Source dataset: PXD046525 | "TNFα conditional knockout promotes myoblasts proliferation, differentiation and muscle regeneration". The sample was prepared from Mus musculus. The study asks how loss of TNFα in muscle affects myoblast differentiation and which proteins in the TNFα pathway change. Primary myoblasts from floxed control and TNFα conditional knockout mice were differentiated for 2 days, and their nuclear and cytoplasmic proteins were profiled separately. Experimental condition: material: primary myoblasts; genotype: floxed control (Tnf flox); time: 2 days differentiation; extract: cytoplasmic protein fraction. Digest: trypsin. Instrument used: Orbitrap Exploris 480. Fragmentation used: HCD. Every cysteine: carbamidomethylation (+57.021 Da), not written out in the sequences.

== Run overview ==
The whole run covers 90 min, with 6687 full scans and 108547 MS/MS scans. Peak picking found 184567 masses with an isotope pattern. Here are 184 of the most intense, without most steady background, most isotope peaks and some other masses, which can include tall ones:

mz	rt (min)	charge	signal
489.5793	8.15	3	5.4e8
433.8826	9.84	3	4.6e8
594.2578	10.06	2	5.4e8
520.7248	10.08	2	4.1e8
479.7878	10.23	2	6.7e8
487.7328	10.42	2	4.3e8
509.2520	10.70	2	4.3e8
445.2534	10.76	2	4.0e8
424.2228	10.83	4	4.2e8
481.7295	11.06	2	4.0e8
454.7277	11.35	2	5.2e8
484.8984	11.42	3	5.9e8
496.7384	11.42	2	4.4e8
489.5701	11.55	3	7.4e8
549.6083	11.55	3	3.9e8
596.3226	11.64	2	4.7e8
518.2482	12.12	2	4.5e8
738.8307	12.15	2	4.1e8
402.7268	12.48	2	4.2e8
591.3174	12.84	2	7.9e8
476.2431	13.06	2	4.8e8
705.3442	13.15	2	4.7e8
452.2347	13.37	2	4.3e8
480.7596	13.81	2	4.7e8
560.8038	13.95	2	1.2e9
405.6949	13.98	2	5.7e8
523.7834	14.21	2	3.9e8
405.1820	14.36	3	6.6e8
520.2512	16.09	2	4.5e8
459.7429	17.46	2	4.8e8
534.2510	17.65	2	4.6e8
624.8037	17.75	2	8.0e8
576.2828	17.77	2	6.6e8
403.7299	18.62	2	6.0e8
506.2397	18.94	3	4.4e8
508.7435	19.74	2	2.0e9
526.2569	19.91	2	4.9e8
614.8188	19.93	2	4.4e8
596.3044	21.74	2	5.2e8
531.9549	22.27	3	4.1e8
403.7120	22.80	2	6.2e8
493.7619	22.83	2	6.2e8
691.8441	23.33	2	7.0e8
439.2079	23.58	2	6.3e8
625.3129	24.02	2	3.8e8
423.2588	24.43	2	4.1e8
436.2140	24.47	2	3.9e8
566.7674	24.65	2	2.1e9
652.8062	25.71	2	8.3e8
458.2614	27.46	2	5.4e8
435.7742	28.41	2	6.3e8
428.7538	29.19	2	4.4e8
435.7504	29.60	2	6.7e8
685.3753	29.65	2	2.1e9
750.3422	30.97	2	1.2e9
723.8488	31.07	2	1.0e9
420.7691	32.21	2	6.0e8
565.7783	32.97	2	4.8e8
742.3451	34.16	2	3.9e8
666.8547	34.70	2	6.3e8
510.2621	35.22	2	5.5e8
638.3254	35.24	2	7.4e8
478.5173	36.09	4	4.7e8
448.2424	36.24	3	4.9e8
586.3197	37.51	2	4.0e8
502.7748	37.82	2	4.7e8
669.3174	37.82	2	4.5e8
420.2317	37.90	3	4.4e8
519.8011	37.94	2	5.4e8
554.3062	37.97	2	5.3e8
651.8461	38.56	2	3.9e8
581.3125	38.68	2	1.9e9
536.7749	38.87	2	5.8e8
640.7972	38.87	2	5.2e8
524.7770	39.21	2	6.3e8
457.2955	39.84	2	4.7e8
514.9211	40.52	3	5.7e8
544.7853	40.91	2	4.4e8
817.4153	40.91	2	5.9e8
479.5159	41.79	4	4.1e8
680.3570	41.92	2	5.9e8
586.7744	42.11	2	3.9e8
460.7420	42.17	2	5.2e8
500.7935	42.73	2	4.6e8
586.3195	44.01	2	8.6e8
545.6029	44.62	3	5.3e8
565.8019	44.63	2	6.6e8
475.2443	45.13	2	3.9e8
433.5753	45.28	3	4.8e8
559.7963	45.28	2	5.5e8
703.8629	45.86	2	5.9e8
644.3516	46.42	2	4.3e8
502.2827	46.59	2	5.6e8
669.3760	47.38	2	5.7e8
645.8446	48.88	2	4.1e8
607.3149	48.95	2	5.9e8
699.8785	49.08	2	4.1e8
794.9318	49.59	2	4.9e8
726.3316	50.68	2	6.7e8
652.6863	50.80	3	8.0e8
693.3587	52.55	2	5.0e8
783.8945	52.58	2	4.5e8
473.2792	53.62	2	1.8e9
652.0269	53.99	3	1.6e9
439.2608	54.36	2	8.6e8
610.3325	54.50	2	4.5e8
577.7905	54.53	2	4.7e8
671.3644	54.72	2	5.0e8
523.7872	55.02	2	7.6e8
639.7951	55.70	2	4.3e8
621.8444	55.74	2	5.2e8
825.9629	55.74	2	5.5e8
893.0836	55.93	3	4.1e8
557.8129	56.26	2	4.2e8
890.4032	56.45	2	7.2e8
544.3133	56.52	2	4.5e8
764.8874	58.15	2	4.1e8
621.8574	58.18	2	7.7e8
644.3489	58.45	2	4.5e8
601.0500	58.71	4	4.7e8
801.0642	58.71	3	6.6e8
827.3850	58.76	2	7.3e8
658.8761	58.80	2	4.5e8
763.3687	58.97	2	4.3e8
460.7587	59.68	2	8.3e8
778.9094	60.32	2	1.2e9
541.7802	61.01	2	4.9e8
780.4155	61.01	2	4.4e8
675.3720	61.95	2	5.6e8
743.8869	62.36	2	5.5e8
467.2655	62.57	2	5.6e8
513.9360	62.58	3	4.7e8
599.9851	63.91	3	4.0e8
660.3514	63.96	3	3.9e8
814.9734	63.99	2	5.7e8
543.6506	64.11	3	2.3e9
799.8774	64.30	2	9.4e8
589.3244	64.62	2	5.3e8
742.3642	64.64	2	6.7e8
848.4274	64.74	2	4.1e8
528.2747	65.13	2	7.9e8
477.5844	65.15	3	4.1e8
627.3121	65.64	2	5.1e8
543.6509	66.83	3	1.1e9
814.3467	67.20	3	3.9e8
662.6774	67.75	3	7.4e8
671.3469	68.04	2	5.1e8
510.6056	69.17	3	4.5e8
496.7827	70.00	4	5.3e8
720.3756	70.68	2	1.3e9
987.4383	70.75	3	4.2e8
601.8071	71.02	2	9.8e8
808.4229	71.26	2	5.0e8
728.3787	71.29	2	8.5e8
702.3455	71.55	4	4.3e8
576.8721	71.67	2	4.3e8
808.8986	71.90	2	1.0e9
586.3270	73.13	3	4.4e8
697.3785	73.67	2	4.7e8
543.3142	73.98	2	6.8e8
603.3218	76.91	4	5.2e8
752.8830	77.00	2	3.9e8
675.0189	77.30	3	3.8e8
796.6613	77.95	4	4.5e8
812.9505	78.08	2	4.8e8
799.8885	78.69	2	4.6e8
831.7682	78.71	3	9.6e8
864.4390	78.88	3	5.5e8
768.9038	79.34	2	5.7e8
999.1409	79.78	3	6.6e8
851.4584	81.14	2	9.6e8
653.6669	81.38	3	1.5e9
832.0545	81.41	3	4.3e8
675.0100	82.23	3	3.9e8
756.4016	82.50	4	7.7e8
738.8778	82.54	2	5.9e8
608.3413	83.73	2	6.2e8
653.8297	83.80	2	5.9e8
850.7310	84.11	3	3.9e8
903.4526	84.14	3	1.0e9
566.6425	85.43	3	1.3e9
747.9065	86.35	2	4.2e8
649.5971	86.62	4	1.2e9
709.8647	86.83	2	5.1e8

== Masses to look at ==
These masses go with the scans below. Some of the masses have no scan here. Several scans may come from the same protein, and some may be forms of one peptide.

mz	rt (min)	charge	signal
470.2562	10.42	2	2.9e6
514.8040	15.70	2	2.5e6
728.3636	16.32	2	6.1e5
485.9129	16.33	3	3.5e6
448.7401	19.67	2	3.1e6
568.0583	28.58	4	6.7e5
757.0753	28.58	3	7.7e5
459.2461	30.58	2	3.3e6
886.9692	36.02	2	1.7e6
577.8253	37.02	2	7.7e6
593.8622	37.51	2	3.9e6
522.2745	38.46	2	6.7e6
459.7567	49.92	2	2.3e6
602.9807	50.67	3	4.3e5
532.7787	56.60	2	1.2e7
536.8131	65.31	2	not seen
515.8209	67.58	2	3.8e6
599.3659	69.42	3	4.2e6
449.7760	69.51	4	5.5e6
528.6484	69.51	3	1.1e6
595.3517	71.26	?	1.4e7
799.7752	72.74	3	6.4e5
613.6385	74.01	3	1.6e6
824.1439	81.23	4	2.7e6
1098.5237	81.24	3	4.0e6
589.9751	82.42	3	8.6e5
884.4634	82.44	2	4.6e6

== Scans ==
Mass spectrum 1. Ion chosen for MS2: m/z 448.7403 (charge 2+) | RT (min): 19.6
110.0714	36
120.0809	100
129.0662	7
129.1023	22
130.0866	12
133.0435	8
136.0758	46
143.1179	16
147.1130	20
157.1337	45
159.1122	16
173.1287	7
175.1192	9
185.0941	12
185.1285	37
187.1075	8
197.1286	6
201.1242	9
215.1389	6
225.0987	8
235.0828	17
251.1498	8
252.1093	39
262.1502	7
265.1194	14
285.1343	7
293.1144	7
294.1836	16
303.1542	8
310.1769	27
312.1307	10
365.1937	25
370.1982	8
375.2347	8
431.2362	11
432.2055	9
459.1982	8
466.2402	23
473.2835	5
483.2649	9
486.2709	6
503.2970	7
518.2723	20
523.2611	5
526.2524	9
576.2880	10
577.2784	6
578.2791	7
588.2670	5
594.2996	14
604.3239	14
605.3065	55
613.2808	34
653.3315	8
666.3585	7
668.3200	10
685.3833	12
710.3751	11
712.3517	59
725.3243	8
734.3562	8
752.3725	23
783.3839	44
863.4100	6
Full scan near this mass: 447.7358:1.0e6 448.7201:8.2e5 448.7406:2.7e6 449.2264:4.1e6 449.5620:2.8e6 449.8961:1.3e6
Assigned peaks: y(1) at 147.11, y(2) at 310.18, y(4) at 526.25, y(5) at 613.28, y(6) at 712.35, y(7) at 783.38, b(2) at 185.13, y(1)-H2O at 129.10, y(1)-NH3 at 130.09, a(2) at 157.13, imm(Y) at 136.08
Candidate peptides:
1) LAVSTDYK - 99%
Protein: NADH dehydrogenase [ubiquinone] 1 alpha subcomplex subunit 4-like 2 (Ndufa4l2, Q4FZG9)

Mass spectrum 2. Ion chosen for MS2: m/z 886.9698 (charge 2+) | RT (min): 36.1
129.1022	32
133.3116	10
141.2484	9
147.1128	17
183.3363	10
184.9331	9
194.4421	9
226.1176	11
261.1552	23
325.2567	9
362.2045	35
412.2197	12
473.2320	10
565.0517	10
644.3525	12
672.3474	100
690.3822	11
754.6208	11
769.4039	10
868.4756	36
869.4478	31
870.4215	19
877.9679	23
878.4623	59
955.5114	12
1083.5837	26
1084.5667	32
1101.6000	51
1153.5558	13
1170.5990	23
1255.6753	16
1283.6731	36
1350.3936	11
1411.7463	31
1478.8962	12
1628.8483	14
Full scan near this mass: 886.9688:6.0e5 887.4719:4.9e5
Assigned peaks: y(1) at 147.11, y(2) at 261.16, y(3) at 362.20, y(6) at 690.38, y(10) at 1101.60, b(5) at 672.35, b(6) at 769.40, b(7) at 868.48, b(8) at 955.51, b(10) at 1170.60, b(11) at 1283.67, b(12) at 1411.75, y(1)-H2O at 129.10, y(4)-NH3 at 473.23, y(10)-H2O at 1083.58, y(10)-NH3 at 1084.57, b(10)-NH3 at 1153.56, a(5) at 644.35, precursor-H2O²⁺ at 877.97, precursor-NH3²⁺ at 878.46, int PVSQ at 412.22
Candidate peptides:
1) RWETVPVSQSLQTNK - 99%
Protein: Vacuolar protein-sorting-associated protein 36 (Vps36, Q91XD6)

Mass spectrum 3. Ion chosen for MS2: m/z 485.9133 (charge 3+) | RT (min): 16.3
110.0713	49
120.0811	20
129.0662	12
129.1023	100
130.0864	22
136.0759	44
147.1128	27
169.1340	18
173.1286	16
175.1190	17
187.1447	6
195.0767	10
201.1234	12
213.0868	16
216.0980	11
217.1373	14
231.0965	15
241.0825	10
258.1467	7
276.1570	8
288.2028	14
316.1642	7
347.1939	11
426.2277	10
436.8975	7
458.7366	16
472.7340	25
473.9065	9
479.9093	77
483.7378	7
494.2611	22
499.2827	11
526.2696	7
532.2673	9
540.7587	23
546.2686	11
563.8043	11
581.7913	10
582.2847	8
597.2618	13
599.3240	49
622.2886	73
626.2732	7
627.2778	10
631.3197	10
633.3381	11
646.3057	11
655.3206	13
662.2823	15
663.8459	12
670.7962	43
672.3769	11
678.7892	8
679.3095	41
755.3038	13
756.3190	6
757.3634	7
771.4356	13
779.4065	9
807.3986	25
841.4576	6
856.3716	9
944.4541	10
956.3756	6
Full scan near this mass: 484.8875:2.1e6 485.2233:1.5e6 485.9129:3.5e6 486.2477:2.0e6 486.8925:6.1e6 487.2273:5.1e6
Assigned peaks: y(1) at 147.11, y(2) at 276.16, y(3) at 347.19, y(4) at 494.26, y(5) at 631.32, y(5)²⁺ at 316.16, y(7) at 841.46, y(8)²⁺ at 499.28, y(9)²⁺ at 563.80, y(10)²⁺ at 599.32, y(11)²⁺ at 663.85, y(1)-H2O at 129.10, y(1)-NH3 at 130.09, y(2)-H2O at 258.15, b(2)-H2O at 241.08, b(5)-H2O at 597.26, b(7)-H2O at 807.40, b(8)-H2O at 944.45, b(8)-H2O²⁺ at 472.73, b(9)-H2O²⁺ at 546.27, b(10)-H2O²⁺ at 581.79, b(10)-NH3²⁺ at 582.28, b(11)-H2O²⁺ at 646.31, a(2) at 231.10, precursor-H2O³⁺ at 479.91, imm(H) at 110.07, imm(F) at 120.08
Candidate peptides:
1) EEAERPLHFAEK - 99%
Protein: Arf-GAP with Rho-GAP domain, ANK repeat and PH domain-containing protein 1 (Arap1, Q4LDD4)

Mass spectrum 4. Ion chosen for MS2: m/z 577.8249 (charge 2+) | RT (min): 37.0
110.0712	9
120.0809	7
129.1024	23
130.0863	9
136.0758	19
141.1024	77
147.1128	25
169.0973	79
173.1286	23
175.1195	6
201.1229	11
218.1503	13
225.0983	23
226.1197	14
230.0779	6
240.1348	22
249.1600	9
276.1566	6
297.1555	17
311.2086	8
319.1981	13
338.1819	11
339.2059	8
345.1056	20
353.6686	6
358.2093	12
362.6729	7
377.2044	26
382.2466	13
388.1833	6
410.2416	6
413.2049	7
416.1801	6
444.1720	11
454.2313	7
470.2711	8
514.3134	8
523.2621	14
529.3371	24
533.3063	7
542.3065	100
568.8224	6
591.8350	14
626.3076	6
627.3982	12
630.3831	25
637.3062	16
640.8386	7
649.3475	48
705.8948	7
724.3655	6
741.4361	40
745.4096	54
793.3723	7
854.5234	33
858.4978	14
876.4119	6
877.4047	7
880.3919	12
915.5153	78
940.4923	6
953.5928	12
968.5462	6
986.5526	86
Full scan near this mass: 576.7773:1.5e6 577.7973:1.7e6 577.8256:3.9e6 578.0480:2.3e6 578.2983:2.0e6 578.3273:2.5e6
Assigned peaks: y(1) at 147.11, y(2) at 218.15, y(3) at 319.20, y(5) at 529.34, y(6) at 630.38, y(7) at 745.41, y(8) at 858.50, y(9) at 915.52, y(10) at 986.55, y(11)²⁺ at 542.31, b(2) at 169.10, b(3) at 240.13, b(4) at 297.16, b(5) at 410.24, y(1)-H2O at 129.10, y(1)-NH3 at 130.09, y(2)-NH3 at 201.12, y(10)-H2O at 968.55, y(11)-H2O²⁺ at 533.31, a(2) at 141.10, a(5) at 382.25, precursor-H2O²⁺ at 568.82, int PAG at 226.12, int PAGI at 339.21, int PAGID at 454.23
Candidate peptides:
1) APAGIDTPLTAK - 99%
Protein: Large ribosomal subunit protein mL41 (Mrpl41, Q9CQN7)

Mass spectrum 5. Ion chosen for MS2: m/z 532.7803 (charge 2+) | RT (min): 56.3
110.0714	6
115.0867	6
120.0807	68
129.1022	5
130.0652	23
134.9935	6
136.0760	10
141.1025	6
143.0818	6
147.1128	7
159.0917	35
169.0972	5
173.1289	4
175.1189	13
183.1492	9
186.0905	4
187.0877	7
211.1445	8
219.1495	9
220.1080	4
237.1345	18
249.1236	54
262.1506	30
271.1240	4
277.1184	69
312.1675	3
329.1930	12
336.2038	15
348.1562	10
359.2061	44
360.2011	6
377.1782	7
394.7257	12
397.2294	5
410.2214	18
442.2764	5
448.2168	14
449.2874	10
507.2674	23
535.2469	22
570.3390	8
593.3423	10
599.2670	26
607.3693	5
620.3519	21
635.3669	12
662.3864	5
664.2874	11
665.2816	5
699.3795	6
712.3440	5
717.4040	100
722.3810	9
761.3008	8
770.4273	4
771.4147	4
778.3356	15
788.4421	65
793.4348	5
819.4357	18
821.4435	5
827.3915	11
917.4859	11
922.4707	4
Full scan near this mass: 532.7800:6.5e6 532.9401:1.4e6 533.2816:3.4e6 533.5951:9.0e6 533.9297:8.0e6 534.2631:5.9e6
Assigned peaks: y(1) at 175.12, y(3) at 360.20, y(4) at 507.27, y(5) at 620.35, y(6) at 717.40, y(6)²⁺ at 359.21, y(7) at 788.44, y(7)²⁺ at 394.73, y(8) at 917.49, b(2) at 277.12, b(3) at 348.16, y(7)-NH3 at 771.41, a(2) at 249.12, int AP-CO at 141.10, int AP at 169.10, int PL-CO at 183.15, int PL at 211.14, imm(F) at 120.08
Candidate peptides:
1) FEAPLFNAR - 99%
Protein: NADH-ubiquinone oxidoreductase 75 kDa subunit, mitochondrial (Ndufs1, Q91VD9)
Apparently also in the isolation window: VHVLWWNESADSR [z=3] - b(2) at 237.13, y(2) at 262.15, b(3) at 336.20, y(3) at 377.18, y(4) at 448.22, b(4) at 449.29, y(5) at 535.25, b(5) at 635.37, y(6) at 664.29, y(7) at 778.34, b(6) at 821.44

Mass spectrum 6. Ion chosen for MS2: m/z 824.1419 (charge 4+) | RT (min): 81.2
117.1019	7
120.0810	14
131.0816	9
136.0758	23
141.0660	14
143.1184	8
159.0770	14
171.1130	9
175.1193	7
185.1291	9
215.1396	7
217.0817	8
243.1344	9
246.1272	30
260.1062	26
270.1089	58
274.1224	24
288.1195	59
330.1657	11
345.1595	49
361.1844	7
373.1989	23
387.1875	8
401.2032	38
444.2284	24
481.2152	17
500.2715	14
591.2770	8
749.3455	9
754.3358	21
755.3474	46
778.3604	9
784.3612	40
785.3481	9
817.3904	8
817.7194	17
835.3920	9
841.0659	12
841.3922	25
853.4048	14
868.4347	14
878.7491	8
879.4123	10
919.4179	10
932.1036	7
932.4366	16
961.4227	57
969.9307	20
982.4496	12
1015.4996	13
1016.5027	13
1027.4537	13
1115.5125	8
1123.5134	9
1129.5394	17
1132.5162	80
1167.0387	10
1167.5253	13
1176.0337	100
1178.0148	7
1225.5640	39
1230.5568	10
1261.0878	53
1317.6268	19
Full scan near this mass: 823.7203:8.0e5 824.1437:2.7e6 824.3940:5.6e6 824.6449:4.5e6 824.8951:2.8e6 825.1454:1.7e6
Assigned peaks: y(1) at 175.12, y(3) at 361.18, y(5) at 591.28, y(6) at 754.34, y(7) at 853.40, y(8) at 982.45, y(10) at 1230.56, y(15)²⁺ at 919.42, y(16)²⁺ at 969.93, y(17)²⁺ at 1027.45, y(19)²⁺ at 1132.52, y(19)³⁺ at 755.35, y(20)²⁺ at 1176.03, y(20)³⁺ at 784.36, y(21)²⁺ at 1225.56, y(21)³⁺ at 817.39, y(22)²⁺ at 1261.09, y(22)³⁺ at 841.07, y(23)²⁺ at 1317.63, y(23)³⁺ at 878.75, y(24)³⁺ at 932.10, b(2) at 159.08, b(3) at 288.12, b(4) at 401.20, b(5) at 500.27, y(7)-H2O at 835.39, y(16)-NH3²⁺ at 961.42, y(19)-H2O²⁺ at 1123.51, y(20)-H2O²⁺ at 1167.04, y(20)-NH3²⁺ at 1167.53, b(2)-H2O at 141.07, b(3)-H2O at 270.11, a(2) at 131.08, int AV-CO at 143.12, int AV at 171.11, int LA at 185.13, int EI-CO at 215.14, int SE at 217.08, int EI at 243.13, int CL-CO at 246.13, int VC at 260.11, int CL at 274.12, int SEI at 330.17, int CLA at 345.16, int VCLA at 444.23, imm(F) at 120.08, imm(Y) at 136.08, y(21)³⁺ iso1 at 817.72, y(24)³⁺ iso1 at 932.44
Candidate peptides:
1) ASEIVCLAVSPLDTHGFEHTFEVYTEGER - 99%
Protein: Arf-GAP with Rho-GAP domain, ANK repeat and PH domain-containing protein 1 (Arap1, Q4LDD4)

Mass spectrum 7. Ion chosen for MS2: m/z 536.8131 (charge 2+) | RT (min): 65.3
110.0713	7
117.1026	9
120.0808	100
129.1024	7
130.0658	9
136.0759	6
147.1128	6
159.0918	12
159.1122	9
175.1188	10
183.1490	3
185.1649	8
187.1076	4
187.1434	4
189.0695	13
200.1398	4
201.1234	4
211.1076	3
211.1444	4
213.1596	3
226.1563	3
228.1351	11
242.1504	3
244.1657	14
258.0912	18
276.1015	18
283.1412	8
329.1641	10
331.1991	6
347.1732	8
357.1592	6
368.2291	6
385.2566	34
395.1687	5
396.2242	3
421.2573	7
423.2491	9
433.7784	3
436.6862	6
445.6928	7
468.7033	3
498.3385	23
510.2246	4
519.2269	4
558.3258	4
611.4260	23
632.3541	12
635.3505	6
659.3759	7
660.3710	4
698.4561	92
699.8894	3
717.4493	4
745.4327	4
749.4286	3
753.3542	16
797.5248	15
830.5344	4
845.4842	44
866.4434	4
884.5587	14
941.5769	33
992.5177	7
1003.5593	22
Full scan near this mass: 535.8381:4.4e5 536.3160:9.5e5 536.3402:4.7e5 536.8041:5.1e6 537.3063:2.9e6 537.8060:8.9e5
Assigned peaks: y(1) at 175.12, y(3) at 385.26, y(4) at 498.34, y(5) at 611.43, y(6) at 698.46, y(7) at 797.52, y(8) at 884.56, y(9) at 941.58, b(2) at 189.07, b(3) at 276.10, y(3)-NH3 at 368.23, y(8)-H2O²⁺ at 433.78, b(3)-H2O at 258.09, b(4)-H2O at 357.16, int SV-CO at 159.11, int IP-CO at 183.15, int SV at 187.11, int SL at 201.12, int IP at 211.14
Candidate peptides:
1) MGSVSLIPLR - 99%
Protein: Arf-GAP with Rho-GAP domain, ANK repeat and PH domain-containing protein 1 (Arap1, Q4LDD4)
Apparently also in the isolation window: HGLIPNLLGEGTYAR [z=3] - b(4) at 421.26, b(6) at 632.35, b(7) at 745.43, y(7) at 753.35, y(8) at 866.44

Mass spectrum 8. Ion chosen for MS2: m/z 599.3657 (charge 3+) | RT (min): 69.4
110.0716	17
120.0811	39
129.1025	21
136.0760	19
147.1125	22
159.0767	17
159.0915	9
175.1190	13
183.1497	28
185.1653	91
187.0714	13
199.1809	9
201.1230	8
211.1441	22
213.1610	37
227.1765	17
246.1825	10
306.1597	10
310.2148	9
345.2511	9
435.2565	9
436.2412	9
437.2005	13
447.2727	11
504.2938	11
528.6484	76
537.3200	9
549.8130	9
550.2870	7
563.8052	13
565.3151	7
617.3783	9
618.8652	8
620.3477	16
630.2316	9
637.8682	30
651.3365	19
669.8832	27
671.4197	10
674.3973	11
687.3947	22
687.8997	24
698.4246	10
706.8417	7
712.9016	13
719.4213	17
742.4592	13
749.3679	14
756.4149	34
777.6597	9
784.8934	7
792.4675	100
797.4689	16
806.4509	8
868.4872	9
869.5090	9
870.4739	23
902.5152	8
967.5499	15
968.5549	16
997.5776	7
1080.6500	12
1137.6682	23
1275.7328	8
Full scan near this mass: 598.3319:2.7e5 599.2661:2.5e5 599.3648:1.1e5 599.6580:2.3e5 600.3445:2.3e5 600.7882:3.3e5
Assigned peaks: y(1) at 147.11, y(2) at 246.18, y(3) at 345.25, y(10) at 1080.65, y(11) at 1137.67, y(12)²⁺ at 637.87, y(13)²⁺ at 687.39, y(15)²⁺ at 792.47, y(15)³⁺ at 528.65, b(2) at 213.16, b(3) at 310.21, b(13)²⁺ at 669.88, y(1)-H2O at 129.10, a(2) at 185.17, int PIVH at 447.27, int PIVHG at 504.29, int PIVHGL at 617.38, imm(H) at 110.07, y(13)²⁺ iso1 at 687.90
Candidate peptides:
1) VLPIVHGLGIDSHLVVK - 99%
Protein: Arf-GAP with Rho-GAP domain, ANK repeat and PH domain-containing protein 1 (Arap1, Q4LDD4)

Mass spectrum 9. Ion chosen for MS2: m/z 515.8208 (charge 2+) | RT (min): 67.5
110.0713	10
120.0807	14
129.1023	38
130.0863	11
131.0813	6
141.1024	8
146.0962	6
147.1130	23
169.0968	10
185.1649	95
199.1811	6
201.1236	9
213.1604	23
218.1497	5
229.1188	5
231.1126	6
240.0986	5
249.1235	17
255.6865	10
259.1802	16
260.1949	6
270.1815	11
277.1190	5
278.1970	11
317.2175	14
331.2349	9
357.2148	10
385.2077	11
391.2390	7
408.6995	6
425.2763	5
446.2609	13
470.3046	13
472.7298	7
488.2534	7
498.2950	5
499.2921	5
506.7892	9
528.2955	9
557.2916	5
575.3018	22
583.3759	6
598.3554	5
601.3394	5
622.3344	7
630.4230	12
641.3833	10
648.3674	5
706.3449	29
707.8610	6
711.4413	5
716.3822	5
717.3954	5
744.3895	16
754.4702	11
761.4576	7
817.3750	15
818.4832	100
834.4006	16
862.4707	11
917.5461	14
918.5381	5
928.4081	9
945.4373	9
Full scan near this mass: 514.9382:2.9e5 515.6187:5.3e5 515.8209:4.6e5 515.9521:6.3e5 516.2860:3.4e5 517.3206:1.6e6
Assigned peaks: y(1) at 147.11, y(2) at 218.15, y(3) at 331.23, y(6) at 630.42, y(7) at 761.46, y(8) at 818.48, y(9) at 917.55, b(2) at 213.16, b(3) at 270.18, b(5) at 488.25, y(1)-H2O at 129.10, y(1)-NH3 at 130.09, y(2)-NH3 at 201.12, a(2) at 185.16
Candidate peptides:
1) LVGMSVLLAK - 99%
Protein: Vacuolar protein-sorting-associated protein 36 (Vps36, Q91XD6)
Apparently also in the isolation window: IKDLLQQMEEGLK [z=3] - y(2) at 260.19, y(3) at 317.22, b(3) at 357.21, y(4) at 446.26, y(5) at 575.30, y(6) at 706.34, b(6) at 711.44, y(7) at 834.40

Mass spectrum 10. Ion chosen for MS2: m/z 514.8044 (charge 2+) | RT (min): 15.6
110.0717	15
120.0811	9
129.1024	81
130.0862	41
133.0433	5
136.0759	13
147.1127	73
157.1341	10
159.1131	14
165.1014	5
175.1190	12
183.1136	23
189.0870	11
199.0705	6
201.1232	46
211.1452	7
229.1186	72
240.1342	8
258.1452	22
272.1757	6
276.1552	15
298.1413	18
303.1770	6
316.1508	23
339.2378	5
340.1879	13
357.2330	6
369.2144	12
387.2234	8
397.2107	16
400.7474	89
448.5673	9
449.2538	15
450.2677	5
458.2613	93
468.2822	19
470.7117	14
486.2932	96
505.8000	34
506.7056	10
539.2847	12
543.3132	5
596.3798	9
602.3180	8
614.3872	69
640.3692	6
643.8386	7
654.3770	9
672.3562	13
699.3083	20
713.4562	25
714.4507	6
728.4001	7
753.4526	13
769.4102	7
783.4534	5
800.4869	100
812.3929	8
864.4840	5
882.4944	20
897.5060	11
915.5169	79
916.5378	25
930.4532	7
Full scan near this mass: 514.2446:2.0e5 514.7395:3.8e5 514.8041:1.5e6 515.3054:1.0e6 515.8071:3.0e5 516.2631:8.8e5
Assigned peaks: y(1) at 147.11, y(2) at 276.16, y(4) at 486.29, y(5) at 614.39, y(6) at 713.46, y(6)²⁺ at 357.23, y(7) at 800.49, y(7)²⁺ at 400.75, y(8) at 915.52, y(8)²⁺ at 458.26, b(2) at 229.12, b(3) at 316.15, b(5) at 543.31, b(6) at 640.37, b(7) at 753.45, b(8) at 882.49, y(1)-H2O at 129.10, y(1)-NH3 at 130.09, y(2)-H2O at 258.15, y(4)-H2O at 468.28, y(5)-H2O at 596.38, y(8)-H2O at 897.51, y(8)-H2O²⁺ at 449.25, b(3)-H2O at 298.14, b(4)-H2O at 397.21, b(8)-H2O at 864.48, a(2) at 201.12, precursor-H2O²⁺ at 505.80, int PL at 211.15, int KPL at 339.24, int PLE at 340.19
Candidate peptides:
1) LDSVKPLEK - 99%
Protein: Arf-GAP with Rho-GAP domain, ANK repeat and PH domain-containing protein 1 (Arap1, Q4LDD4)

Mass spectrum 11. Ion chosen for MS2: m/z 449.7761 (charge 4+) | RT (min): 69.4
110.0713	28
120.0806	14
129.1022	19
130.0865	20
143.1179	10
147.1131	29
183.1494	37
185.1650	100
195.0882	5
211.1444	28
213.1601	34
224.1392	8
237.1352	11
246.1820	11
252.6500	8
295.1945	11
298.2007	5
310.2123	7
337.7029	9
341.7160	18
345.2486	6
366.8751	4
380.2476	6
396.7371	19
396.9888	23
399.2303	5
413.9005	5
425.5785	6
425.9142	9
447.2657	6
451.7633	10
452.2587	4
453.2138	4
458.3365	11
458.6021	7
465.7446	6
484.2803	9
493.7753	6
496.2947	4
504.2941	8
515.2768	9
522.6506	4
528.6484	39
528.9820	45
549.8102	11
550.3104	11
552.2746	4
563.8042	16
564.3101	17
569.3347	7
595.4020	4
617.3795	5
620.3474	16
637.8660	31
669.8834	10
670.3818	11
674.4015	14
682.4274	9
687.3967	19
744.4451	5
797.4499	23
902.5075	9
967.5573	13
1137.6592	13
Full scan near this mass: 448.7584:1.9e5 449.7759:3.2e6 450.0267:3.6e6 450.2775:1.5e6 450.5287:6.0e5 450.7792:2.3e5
Same neutral mass as scan 8, in a different charge state and at about the same time. Recurring here: scan 8's b(13)²⁺, y(1), y(2), y(3), y(11), y(12)²⁺, y(13)²⁺ and y(15)³⁺.
Assigned peaks: y(1) at 147.11, y(2) at 246.18, y(3) at 345.25, y(4) at 458.34, y(5)²⁺ at 298.20, y(6) at 682.43, y(6)²⁺ at 341.72, y(7) at 797.45, y(7)²⁺ at 399.23, y(9) at 967.56, y(9)²⁺ at 484.28, y(11) at 1137.66, y(11)²⁺ at 569.33, y(12)²⁺ at 637.87, y(12)³⁺ at 425.58, y(13)²⁺ at 687.40, y(13)³⁺ at 458.60, y(14)³⁺ at 496.29, y(15)³⁺ at 528.65, y(15)⁴⁺ at 396.74, b(2) at 213.16, b(3) at 310.21, b(13)²⁺ at 669.88, y(1)-H2O at 129.10, y(1)-NH3 at 130.09, a(2) at 185.17, int LP-CO at 183.15, int HG at 195.09, int LP at 211.14, int VH at 237.14, int PIVHG at 504.29, int PIVHGL at 617.38, imm(H) at 110.07, y(15)⁴⁺ iso1 at 396.99, y(12)³⁺ iso1 at 425.91, y(15)³⁺ iso1 at 528.98, b(13)²⁺ iso1 at 670.38
Candidate peptides:
1) VLPIVHGLGIDSHLVVK - 99%
Protein: Arf-GAP with Rho-GAP domain, ANK repeat and PH domain-containing protein 1 (Arap1, Q4LDD4)

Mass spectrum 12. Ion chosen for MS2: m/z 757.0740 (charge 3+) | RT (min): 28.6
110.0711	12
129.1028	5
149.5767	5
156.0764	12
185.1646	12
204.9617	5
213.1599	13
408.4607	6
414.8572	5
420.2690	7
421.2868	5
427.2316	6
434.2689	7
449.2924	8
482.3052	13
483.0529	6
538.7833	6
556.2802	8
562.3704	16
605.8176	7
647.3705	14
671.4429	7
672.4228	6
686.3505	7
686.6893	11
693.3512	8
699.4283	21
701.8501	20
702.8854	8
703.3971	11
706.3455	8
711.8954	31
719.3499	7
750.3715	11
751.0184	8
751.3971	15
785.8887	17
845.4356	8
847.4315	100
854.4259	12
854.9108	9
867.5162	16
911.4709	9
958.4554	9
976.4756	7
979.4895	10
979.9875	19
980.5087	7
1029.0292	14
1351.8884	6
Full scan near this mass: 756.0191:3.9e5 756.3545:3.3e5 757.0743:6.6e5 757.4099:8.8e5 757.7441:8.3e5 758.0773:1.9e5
Assigned peaks: y(6) at 693.35, y(7) at 750.37, y(8) at 847.43, y(9) at 976.48, y(13)²⁺ at 701.85, y(15)²⁺ at 785.89, y(16)²⁺ at 854.43, y(18)²⁺ at 979.49, y(19)²⁺ at 1029.03, y(19)³⁺ at 686.35, b(2) at 213.16, b(4) at 449.29, b(5) at 562.37, b(6) at 699.43, b(8) at 867.52, b(8)²⁺ at 434.27, b(12)²⁺ at 647.37, b(13)²⁺ at 711.90, y(1)-H2O at 129.10, y(9)-H2O at 958.46, y(16)-H2O²⁺ at 845.44, b(13)-H2O²⁺ at 702.89, a(2) at 185.16, precursor-NH3³⁺ at 751.40, int PSNK at 427.23, imm(H) at 110.07, y(19)³⁺ iso1 at 686.69, y(18)²⁺ iso1 at 979.99
Candidate peptides:
1) IVVHLHPAPSNKEPGPFQSSK - 99%
Protein: Vacuolar protein-sorting-associated protein 36 (Vps36, Q91XD6)

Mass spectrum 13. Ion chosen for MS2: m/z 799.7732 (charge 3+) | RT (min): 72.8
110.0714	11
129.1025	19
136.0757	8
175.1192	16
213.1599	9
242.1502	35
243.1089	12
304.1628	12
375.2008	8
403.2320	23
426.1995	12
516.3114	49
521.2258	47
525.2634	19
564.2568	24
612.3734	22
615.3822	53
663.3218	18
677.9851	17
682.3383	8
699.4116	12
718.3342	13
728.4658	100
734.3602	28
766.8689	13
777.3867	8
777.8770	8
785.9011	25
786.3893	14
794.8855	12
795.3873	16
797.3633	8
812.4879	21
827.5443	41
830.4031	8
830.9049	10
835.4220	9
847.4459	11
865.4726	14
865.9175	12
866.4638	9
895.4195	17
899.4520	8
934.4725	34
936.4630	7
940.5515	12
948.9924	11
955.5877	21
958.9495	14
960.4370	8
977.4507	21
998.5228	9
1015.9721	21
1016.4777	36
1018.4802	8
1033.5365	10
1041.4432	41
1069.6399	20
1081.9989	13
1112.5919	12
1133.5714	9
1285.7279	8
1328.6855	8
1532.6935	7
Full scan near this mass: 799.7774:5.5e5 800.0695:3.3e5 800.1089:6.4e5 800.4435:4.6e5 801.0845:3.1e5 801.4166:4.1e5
Assigned peaks: y(1) at 175.12, y(2) at 304.16, y(3) at 403.23, y(4) at 516.31, y(5) at 615.38, y(6) at 728.47, y(7) at 827.54, y(8) at 955.59, y(9) at 1069.64, y(11) at 1285.73, b(5) at 612.37, b(6) at 699.41, b(7) at 812.49, b(8) at 940.55, b(10) at 1112.59, b(12) at 1328.69, b(14)²⁺ at 785.90, b(15)²⁺ at 835.42, b(14)-NH3²⁺ at 777.39, int VL at 213.16, int LQ at 242.15, int NQ at 243.11
Candidate peptides:
1) KLQELSIQGDSENQVLVLVER - 99%
Protein: Arf-GAP with Rho-GAP domain, ANK repeat and PH domain-containing protein 1 (Arap1, Q4LDD4)

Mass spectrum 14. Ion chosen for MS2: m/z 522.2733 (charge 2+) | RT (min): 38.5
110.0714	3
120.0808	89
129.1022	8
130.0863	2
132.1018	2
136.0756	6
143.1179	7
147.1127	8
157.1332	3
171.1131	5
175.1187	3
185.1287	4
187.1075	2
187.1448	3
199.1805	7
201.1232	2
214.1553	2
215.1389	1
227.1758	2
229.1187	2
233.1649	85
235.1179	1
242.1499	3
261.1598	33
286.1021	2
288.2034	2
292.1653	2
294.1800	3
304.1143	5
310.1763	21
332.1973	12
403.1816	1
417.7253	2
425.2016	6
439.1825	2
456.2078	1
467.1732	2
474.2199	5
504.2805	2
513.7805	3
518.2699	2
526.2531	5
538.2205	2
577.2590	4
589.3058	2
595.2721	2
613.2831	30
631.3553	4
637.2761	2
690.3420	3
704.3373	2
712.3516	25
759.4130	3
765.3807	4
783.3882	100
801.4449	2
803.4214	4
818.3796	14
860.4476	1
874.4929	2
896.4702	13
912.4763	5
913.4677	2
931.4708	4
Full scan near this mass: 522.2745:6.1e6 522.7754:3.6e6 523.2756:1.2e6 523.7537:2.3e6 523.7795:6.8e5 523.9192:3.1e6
Relative to scan 1, the neutral mass is about 147.07 Da heavier. The peaks in common include scan 1's y(1), y(2), y(4), y(5), y(6) and y(7). Shifted by that mass: that scan's b(2) to 332.20 (b(3) here).
Assigned peaks: y(1) at 147.11, y(2) at 310.18, y(3) at 425.20, y(4) at 526.25, y(5) at 613.28, y(6) at 712.35, y(7) at 783.39, y(8) at 896.47, b(2) at 261.16, b(3) at 332.20, y(1)-H2O at 129.10, y(1)-NH3 at 130.09, y(2)-H2O at 292.17, y(5)-H2O at 595.27, y(7)-H2O at 765.38, a(2) at 233.16, int AV-CO at 143.12, int LA-CO at 157.13, int AV at 171.11, int LA at 185.13, int VS at 187.11, int STD-H2O at 286.10, int STD at 304.11, int VSTD at 403.18, imm(F) at 120.08, imm(Y) at 136.08
Candidate peptides:
1) FLAVSTDYK - 99%
Protein: NADH dehydrogenase [ubiquinone] 1 alpha subcomplex subunit 4-like 2 (Ndufa4l2, Q4FZG9)

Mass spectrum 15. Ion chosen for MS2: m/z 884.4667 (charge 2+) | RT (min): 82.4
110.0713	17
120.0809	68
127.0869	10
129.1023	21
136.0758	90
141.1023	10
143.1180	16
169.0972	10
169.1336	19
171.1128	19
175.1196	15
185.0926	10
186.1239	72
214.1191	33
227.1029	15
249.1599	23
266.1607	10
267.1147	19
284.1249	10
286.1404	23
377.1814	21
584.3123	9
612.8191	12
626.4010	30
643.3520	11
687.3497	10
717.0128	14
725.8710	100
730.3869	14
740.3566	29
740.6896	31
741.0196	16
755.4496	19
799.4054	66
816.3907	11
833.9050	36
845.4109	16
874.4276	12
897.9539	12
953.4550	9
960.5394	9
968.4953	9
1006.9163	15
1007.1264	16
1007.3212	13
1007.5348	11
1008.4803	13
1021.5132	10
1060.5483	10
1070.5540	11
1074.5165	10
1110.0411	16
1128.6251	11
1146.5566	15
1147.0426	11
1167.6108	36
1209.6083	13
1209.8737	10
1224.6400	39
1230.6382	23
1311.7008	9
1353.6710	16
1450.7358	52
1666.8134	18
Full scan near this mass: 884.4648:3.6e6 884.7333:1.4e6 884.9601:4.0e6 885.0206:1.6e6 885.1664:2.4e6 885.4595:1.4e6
Assigned peaks: y(1) at 175.12, y(5) at 626.40, y(6) at 755.45, y(8) at 1070.55, y(9) at 1167.61, y(9)²⁺ at 584.31, y(10) at 1224.64, y(10)²⁺ at 612.82, y(11) at 1353.67, y(12) at 1450.74, y(12)²⁺ at 725.87, y(13)²⁺ at 799.41, b(2) at 171.11, a(2) at 143.12, int PEG at 284.12, imm(F) at 120.08
Candidate peptides:
1) AVFPEGPWEEPLQLR - 90%
Protein: Arf-GAP with Rho-GAP domain, ANK repeat and PH domain-containing protein 1 (Arap1, Q4LDD4)

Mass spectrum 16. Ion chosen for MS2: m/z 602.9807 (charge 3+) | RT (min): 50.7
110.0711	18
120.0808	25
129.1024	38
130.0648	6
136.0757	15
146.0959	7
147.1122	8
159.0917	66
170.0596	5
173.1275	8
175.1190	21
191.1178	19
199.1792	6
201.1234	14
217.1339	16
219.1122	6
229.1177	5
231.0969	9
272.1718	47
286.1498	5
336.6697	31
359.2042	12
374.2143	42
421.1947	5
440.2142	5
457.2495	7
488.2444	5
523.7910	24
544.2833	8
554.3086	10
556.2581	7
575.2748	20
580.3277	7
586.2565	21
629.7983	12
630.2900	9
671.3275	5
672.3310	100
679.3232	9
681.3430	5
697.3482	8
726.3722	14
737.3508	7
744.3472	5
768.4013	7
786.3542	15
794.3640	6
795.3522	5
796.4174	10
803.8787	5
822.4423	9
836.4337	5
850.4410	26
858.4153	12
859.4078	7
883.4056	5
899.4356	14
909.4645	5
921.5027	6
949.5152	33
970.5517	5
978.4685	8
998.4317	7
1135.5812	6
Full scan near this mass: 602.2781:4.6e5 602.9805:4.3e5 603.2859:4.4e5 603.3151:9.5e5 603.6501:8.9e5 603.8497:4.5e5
Assigned peaks: y(1) at 175.12, y(3) at 359.20, y(4) at 488.24, y(5) at 575.27, y(6) at 672.33, y(6)²⁺ at 336.67, y(7) at 858.42, b(2) at 201.12, b(7) at 737.35, b(8) at 850.44, b(9) at 949.52, b(10) at 1135.58, y(7)-NH3²⁺ at 421.19, y(12)-H2O²⁺ at 681.34, a(2) at 173.13, a(8) at 822.44, imm(H) at 110.07, imm(W) at 159.09
Candidate peptides:
1) LSVQHDGLVWPSEPSR - 90%
Protein: Arf-GAP with Rho-GAP domain, ANK repeat and PH domain-containing protein 1 (Arap1, Q4LDD4)

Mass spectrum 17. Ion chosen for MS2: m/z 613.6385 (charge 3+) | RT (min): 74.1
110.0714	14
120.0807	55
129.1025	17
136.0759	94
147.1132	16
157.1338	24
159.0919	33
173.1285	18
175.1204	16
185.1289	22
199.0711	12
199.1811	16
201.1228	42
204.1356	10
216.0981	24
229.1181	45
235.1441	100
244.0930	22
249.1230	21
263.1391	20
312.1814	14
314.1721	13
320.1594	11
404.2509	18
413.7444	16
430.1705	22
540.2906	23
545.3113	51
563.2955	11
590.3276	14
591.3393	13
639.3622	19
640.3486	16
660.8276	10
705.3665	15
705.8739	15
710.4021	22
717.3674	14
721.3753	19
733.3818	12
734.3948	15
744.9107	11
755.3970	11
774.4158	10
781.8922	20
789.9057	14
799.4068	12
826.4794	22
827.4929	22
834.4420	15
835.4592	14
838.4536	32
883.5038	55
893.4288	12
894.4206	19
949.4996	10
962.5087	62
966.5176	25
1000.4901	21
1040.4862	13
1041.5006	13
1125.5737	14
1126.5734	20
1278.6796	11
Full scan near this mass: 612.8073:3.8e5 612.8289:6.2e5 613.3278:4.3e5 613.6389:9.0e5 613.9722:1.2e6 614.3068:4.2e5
Assigned peaks: y(1) at 175.12, y(2) at 312.18, y(4) at 540.29, y(5) at 639.36, y(6) at 710.40, y(7) at 838.45, y(8) at 966.52, y(11) at 1278.68, y(12)²⁺ at 705.37, b(2) at 244.09, b(3) at 430.17, y(8)-NH3 at 949.50, y(13)-NH3²⁺ at 789.91, a(2) at 216.10, imm(H) at 110.07, imm(W) at 159.09, y(12)²⁺ iso1 at 705.87
Candidate peptides:
1) NEWMQALQQAVVEHR - 99%
Protein: Arf-GAP with Rho-GAP domain, ANK repeat and PH domain-containing protein 1 (Arap1, Q4LDD4)

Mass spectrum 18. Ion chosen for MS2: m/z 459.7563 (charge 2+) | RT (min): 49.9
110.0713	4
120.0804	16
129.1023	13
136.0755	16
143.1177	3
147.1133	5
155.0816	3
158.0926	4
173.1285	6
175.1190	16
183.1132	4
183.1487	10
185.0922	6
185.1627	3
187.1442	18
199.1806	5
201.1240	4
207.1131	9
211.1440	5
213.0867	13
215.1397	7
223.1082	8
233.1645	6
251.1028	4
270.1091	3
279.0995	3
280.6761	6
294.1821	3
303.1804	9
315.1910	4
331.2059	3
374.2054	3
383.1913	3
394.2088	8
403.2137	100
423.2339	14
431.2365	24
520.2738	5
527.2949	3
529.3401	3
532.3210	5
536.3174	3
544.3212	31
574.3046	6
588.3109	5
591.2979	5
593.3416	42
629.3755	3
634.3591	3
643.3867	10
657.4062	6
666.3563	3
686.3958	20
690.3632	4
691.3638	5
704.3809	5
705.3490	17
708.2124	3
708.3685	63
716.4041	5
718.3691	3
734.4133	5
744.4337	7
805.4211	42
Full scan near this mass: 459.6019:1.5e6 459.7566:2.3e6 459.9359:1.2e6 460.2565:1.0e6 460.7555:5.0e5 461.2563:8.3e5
Assigned peaks: y(1) at 175.12, y(3) at 423.23, y(4) at 536.32, y(5) at 593.34, y(6) at 708.37, y(7) at 805.42, y(7)²⁺ at 403.21, b(2) at 211.14, b(4) at 383.19, y(1)-NH3 at 158.09, y(6)-H2O at 690.36, y(7)-H2O²⁺ at 394.21, a(2) at 183.15, int PD-CO at 185.09, int PD at 213.09, int PDG at 270.11, imm(F) at 120.08
Candidate peptides:
1) LPDGLFTR - 99%
Protein: Arf-GAP with Rho-GAP domain, ANK repeat and PH domain-containing protein 1 (Arap1, Q4LDD4)

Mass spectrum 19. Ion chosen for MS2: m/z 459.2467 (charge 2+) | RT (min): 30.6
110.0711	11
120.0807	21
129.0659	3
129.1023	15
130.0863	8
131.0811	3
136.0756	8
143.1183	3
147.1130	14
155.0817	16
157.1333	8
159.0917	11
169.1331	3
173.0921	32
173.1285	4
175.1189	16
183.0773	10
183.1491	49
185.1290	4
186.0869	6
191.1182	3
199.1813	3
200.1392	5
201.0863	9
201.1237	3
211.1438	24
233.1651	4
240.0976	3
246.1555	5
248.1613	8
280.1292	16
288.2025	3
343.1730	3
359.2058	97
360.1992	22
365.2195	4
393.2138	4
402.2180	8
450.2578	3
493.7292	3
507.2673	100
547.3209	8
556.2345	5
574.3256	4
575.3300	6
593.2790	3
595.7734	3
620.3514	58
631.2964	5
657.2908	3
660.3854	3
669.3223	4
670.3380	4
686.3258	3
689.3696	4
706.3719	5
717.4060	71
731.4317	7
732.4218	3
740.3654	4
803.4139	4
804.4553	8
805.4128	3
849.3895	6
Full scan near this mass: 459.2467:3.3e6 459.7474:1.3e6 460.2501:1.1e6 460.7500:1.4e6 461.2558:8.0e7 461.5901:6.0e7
Relative to scan 5, this peptide measures about 147.07 Da lighter. Recurring here: that scan's y(1), y(3), y(4), y(5), y(6) and y(6)²⁺. Moved by the same mass: scan 5's b(3) to 201.09 (b(2) here).
Assigned peaks: y(1) at 175.12, y(2) at 246.16, y(3) at 360.20, y(4) at 507.27, y(5) at 620.35, y(6) at 717.41, y(6)²⁺ at 359.21, b(2) at 201.09, y(3)-NH3 at 343.17, b(2)-H2O at 183.08, b(3)-H2O at 280.13, b(4)-H2O at 393.21, a(2) at 173.09, int PL-CO at 183.15, int NA at 186.09, int PL at 211.14, imm(F) at 120.08
Candidate peptides:
1) EAPLFNAR - 99%
Protein: NADH-ubiquinone oxidoreductase 75 kDa subunit, mitochondrial (Ndufs1, Q91VD9)

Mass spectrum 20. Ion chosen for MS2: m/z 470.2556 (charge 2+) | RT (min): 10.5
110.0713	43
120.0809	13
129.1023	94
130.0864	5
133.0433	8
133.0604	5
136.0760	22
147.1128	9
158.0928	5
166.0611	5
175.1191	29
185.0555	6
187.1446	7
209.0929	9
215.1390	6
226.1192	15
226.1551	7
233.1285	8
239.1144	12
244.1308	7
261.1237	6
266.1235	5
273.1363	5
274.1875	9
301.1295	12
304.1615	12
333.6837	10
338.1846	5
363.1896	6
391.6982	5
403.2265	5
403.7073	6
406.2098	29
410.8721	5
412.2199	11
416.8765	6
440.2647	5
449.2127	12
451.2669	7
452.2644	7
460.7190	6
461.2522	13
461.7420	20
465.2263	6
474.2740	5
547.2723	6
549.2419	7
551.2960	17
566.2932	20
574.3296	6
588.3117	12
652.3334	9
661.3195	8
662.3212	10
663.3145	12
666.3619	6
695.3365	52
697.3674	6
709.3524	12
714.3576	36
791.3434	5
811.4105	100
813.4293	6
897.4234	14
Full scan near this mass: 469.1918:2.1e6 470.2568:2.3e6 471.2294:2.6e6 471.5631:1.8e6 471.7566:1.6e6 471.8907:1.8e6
Assigned peaks: y(1) at 175.12, y(2) at 338.18, y(4) at 551.30, y(5) at 714.36, y(6) at 811.41, y(6)²⁺ at 406.21, b(2) at 226.16, y(1)-NH3 at 158.09, precursor-H2O²⁺ at 461.25, precursor-NH3²⁺ at 461.74, imm(Y) at 136.08
Candidate peptides:
1) KPYVNYR - 98%
Protein: Large ribosomal subunit protein mL41 (Mrpl41, Q9CQN7)

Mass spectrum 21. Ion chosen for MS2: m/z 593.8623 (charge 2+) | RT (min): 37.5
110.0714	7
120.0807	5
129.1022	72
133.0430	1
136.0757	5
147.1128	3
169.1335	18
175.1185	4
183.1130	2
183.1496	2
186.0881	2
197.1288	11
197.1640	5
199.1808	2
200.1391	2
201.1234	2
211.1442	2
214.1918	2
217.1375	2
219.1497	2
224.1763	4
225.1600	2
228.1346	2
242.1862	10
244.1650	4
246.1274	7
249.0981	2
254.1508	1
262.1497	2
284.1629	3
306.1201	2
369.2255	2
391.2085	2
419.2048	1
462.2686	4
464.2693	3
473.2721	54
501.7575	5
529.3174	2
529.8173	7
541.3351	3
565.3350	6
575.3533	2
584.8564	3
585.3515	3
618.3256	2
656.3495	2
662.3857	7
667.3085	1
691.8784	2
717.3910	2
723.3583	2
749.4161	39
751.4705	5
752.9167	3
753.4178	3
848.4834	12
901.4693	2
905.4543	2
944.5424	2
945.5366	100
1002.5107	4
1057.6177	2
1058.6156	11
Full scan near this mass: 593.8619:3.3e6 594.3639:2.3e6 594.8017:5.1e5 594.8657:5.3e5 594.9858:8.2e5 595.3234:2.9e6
Assigned peaks: y(1) at 175.12, y(2) at 262.15, y(4) at 462.27, y(5) at 575.35, y(6) at 662.39, y(7) at 749.42, y(8) at 848.48, y(9) at 945.54, y(9)²⁺ at 473.27, y(10) at 1058.62, y(10)²⁺ at 529.82, b(2) at 242.19, y(9)-H2O²⁺ at 464.27, b(2)-H2O at 224.18, b(2)-NH3 at 225.16, a(2) at 214.19, precursor-H2O²⁺ at 584.86, precursor-NH3²⁺ at 585.35, int PV-CO at 169.13, int SL-H2O at 183.11, int LP-CO at 183.15, int PV at 197.13, int SL at 201.12, int LP at 211.14, int PVS at 284.16
Candidate peptides:
1) KLPVSSLSISR - 99%
Protein: Small ribosomal subunit protein mS27 (Mrps27, Q8BK72)

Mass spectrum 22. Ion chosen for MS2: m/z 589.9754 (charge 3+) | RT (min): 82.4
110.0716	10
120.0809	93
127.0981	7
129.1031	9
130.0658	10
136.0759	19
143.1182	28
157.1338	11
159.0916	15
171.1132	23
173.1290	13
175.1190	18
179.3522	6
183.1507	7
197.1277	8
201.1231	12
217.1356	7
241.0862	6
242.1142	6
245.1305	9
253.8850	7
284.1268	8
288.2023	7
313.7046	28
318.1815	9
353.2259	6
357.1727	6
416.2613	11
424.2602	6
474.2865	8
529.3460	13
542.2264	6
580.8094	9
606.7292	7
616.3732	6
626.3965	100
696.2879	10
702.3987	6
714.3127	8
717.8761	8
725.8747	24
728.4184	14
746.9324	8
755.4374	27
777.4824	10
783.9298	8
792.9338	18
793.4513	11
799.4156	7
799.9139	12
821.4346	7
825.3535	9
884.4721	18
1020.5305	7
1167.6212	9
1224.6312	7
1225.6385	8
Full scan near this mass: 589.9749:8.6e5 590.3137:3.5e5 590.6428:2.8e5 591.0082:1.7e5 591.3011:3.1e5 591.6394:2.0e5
Same neutral mass as scan 15, at another charge and at about the same time. Shared peaks include that scan's b(2), y(1), y(5), y(6), y(9), y(10), y(12)²⁺ and y(13)²⁺.
Assigned peaks: y(1) at 175.12, y(2) at 288.20, y(3) at 416.26, y(4) at 529.35, y(5) at 626.40, y(5)²⁺ at 313.70, y(6) at 755.44, y(7) at 884.47, y(9) at 1167.62, y(10) at 1224.63, y(12)²⁺ at 725.87, y(13)²⁺ at 799.42, b(2) at 171.11, b(3) at 318.18, a(2) at 143.12, int FP-CO at 217.14, int FP at 245.13, int PEG at 284.13, int PWEE at 542.23, imm(F) at 120.08, imm(W) at 159.09, y(13)²⁺ iso1 at 799.91, y(10) iso1 at 1225.64
Candidate peptides:
1) AVFPEGPWEEPLQLR - 99%
Protein: Arf-GAP with Rho-GAP domain, ANK repeat and PH domain-containing protein 1 (Arap1, Q4LDD4)

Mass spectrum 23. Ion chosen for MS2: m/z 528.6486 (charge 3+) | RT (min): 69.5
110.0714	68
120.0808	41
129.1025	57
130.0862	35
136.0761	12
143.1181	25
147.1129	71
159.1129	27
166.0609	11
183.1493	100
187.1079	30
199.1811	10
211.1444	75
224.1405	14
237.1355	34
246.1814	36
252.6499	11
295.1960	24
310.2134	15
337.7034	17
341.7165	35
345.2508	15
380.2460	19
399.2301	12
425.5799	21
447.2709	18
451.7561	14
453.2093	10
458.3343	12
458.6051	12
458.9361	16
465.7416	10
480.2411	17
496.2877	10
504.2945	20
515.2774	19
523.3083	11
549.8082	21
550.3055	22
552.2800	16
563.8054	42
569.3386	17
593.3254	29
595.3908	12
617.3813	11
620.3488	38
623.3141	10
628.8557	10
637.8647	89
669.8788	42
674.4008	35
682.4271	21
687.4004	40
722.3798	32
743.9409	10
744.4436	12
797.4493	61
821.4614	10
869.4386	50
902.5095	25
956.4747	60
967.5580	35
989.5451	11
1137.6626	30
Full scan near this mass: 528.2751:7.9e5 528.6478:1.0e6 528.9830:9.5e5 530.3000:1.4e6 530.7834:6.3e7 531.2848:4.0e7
Against scan 8, the neutral mass is about 212.15 Da lighter. Recurring here: scan 8's y(1), y(2), y(3), y(11), y(12)²⁺ and y(13)²⁺. Shifted by that mass, divided by the ion's charge: that scan's b(13)²⁺ to 563.81 (b(11)²⁺ here).
Assigned peaks: y(1) at 147.11, y(2) at 246.18, y(3) at 345.25, y(4) at 458.33, y(5) at 595.39, y(6) at 682.43, y(6)²⁺ at 341.72, y(7) at 797.45, y(7)²⁺ at 399.23, y(9) at 967.56, y(11) at 1137.66, y(11)²⁺ at 569.34, y(12)²⁺ at 637.86, y(12)³⁺ at 425.58, y(13)²⁺ at 687.40, y(13)³⁺ at 458.61, y(14)²⁺ at 743.94, b(2) at 211.14, b(3) at 310.21, b(4) at 447.27, b(4)²⁺ at 224.14, b(5) at 504.29, b(5)²⁺ at 252.65, b(6) at 617.38, b(7) at 674.40, b(7)²⁺ at 337.70, b(9) at 902.51, b(9)²⁺ at 451.76, b(10) at 989.55, b(11)²⁺ at 563.81, b(12)²⁺ at 620.35, b(13)²⁺ at 669.88, y(1)-H2O at 129.10, y(1)-NH3 at 130.09, y(12)-H2O²⁺ at 628.86, a(2) at 183.15, int VH at 237.14, int IDSH at 453.21, imm(H) at 110.07, y(13)³⁺ iso1 at 458.94, y(14)²⁺ iso1 at 744.44
Candidate peptides:
1) PIVHGLGIDSHLVVK - 99%
Protein: Arf-GAP with Rho-GAP domain, ANK repeat and PH domain-containing protein 1 (Arap1, Q4LDD4)

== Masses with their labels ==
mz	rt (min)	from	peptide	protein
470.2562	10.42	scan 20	KPYVNYR	Mrpl41
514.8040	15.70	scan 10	LDSVKPLEK	Arap1
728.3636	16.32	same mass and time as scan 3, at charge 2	EEAERPLHFAEK	Arap1
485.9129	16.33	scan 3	EEAERPLHFAEK	Arap1
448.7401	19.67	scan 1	LAVSTDYK	Ndufa4l2
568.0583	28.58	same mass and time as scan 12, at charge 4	IVVHLHPAPSNKEPGPFQSSK	Vps36
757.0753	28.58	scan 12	IVVHLHPAPSNKEPGPFQSSK	Vps36
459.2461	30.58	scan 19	EAPLFNAR	Ndufs1
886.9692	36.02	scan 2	RWETVPVSQSLQTNK	Vps36
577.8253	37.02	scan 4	APAGIDTPLTAK	Mrpl41
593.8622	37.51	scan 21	KLPVSSLSISR	Mrps27
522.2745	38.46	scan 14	FLAVSTDYK	Ndufa4l2
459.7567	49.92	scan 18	LPDGLFTR	Arap1
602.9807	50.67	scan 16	LSVQHDGLVWPSEPSR	Arap1
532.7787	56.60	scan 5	FEAPLFNAR	Ndufs1
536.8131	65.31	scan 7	MGSVSLIPLR	Arap1
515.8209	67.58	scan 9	LVGMSVLLAK	Vps36
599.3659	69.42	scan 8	VLPIVHGLGIDSHLVVK	Arap1
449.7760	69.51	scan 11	VLPIVHGLGIDSHLVVK	Arap1
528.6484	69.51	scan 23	PIVHGLGIDSHLVVK	Arap1
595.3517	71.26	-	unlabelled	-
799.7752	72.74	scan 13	KLQELSIQGDSENQVLVLVER	Arap1
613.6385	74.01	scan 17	NEWMQALQQAVVEHR	Arap1
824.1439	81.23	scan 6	ASEIVCLAVSPLDTHGFEHTFEVYTEGER	Arap1
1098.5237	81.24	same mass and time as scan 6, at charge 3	ASEIVCLAVSPLDTHGFEHTFEVYTEGER	Arap1
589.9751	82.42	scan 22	AVFPEGPWEEPLQLR	Arap1
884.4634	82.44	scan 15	AVFPEGPWEEPLQLR	Arap1

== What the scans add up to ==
- Scans 1 and 14: 2 peptides of NADH dehydrogenase [ubiquinone] 1 alpha subcomplex subunit 4-like 2 (Ndufa4l2, Q4FZG9). These scans cover residues 70-78 of its 87 residues.
- Scans 2, 9 and 12: 3 peptides of Vacuolar protein-sorting-associated protein 36 (Vps36, Q91XD6). These scans cover residues 82-102, 130-144 and 345-354 of its 386 residues.
- Scans 3, 6, 7, 8, 10, 11, 13, 15, 16, 17, 18, 22 and 23: 11 peptides of Arf-GAP with Rho-GAP domain, ANK repeat and PH domain-containing protein 1 (Arap1, Q4LDD4). These scans cover residues 410-424, 729-737, 800-828, 895-930, 1040-1047, 1231-1259, 1394-1409 and 1419-1428 of its 1452 residues.
- Scans 4 and 20: 2 peptides of Large ribosomal subunit protein mL41 (Mrpl41, Q9CQN7). These scans cover residues 69-87 of its 135 residues.
- Scans 5 and 19: 2 peptides of NADH-ubiquinone oxidoreductase 75 kDa subunit, mitochondrial (Ndufs1, Q91VD9). These scans cover residues 409-417 of its 727 residues.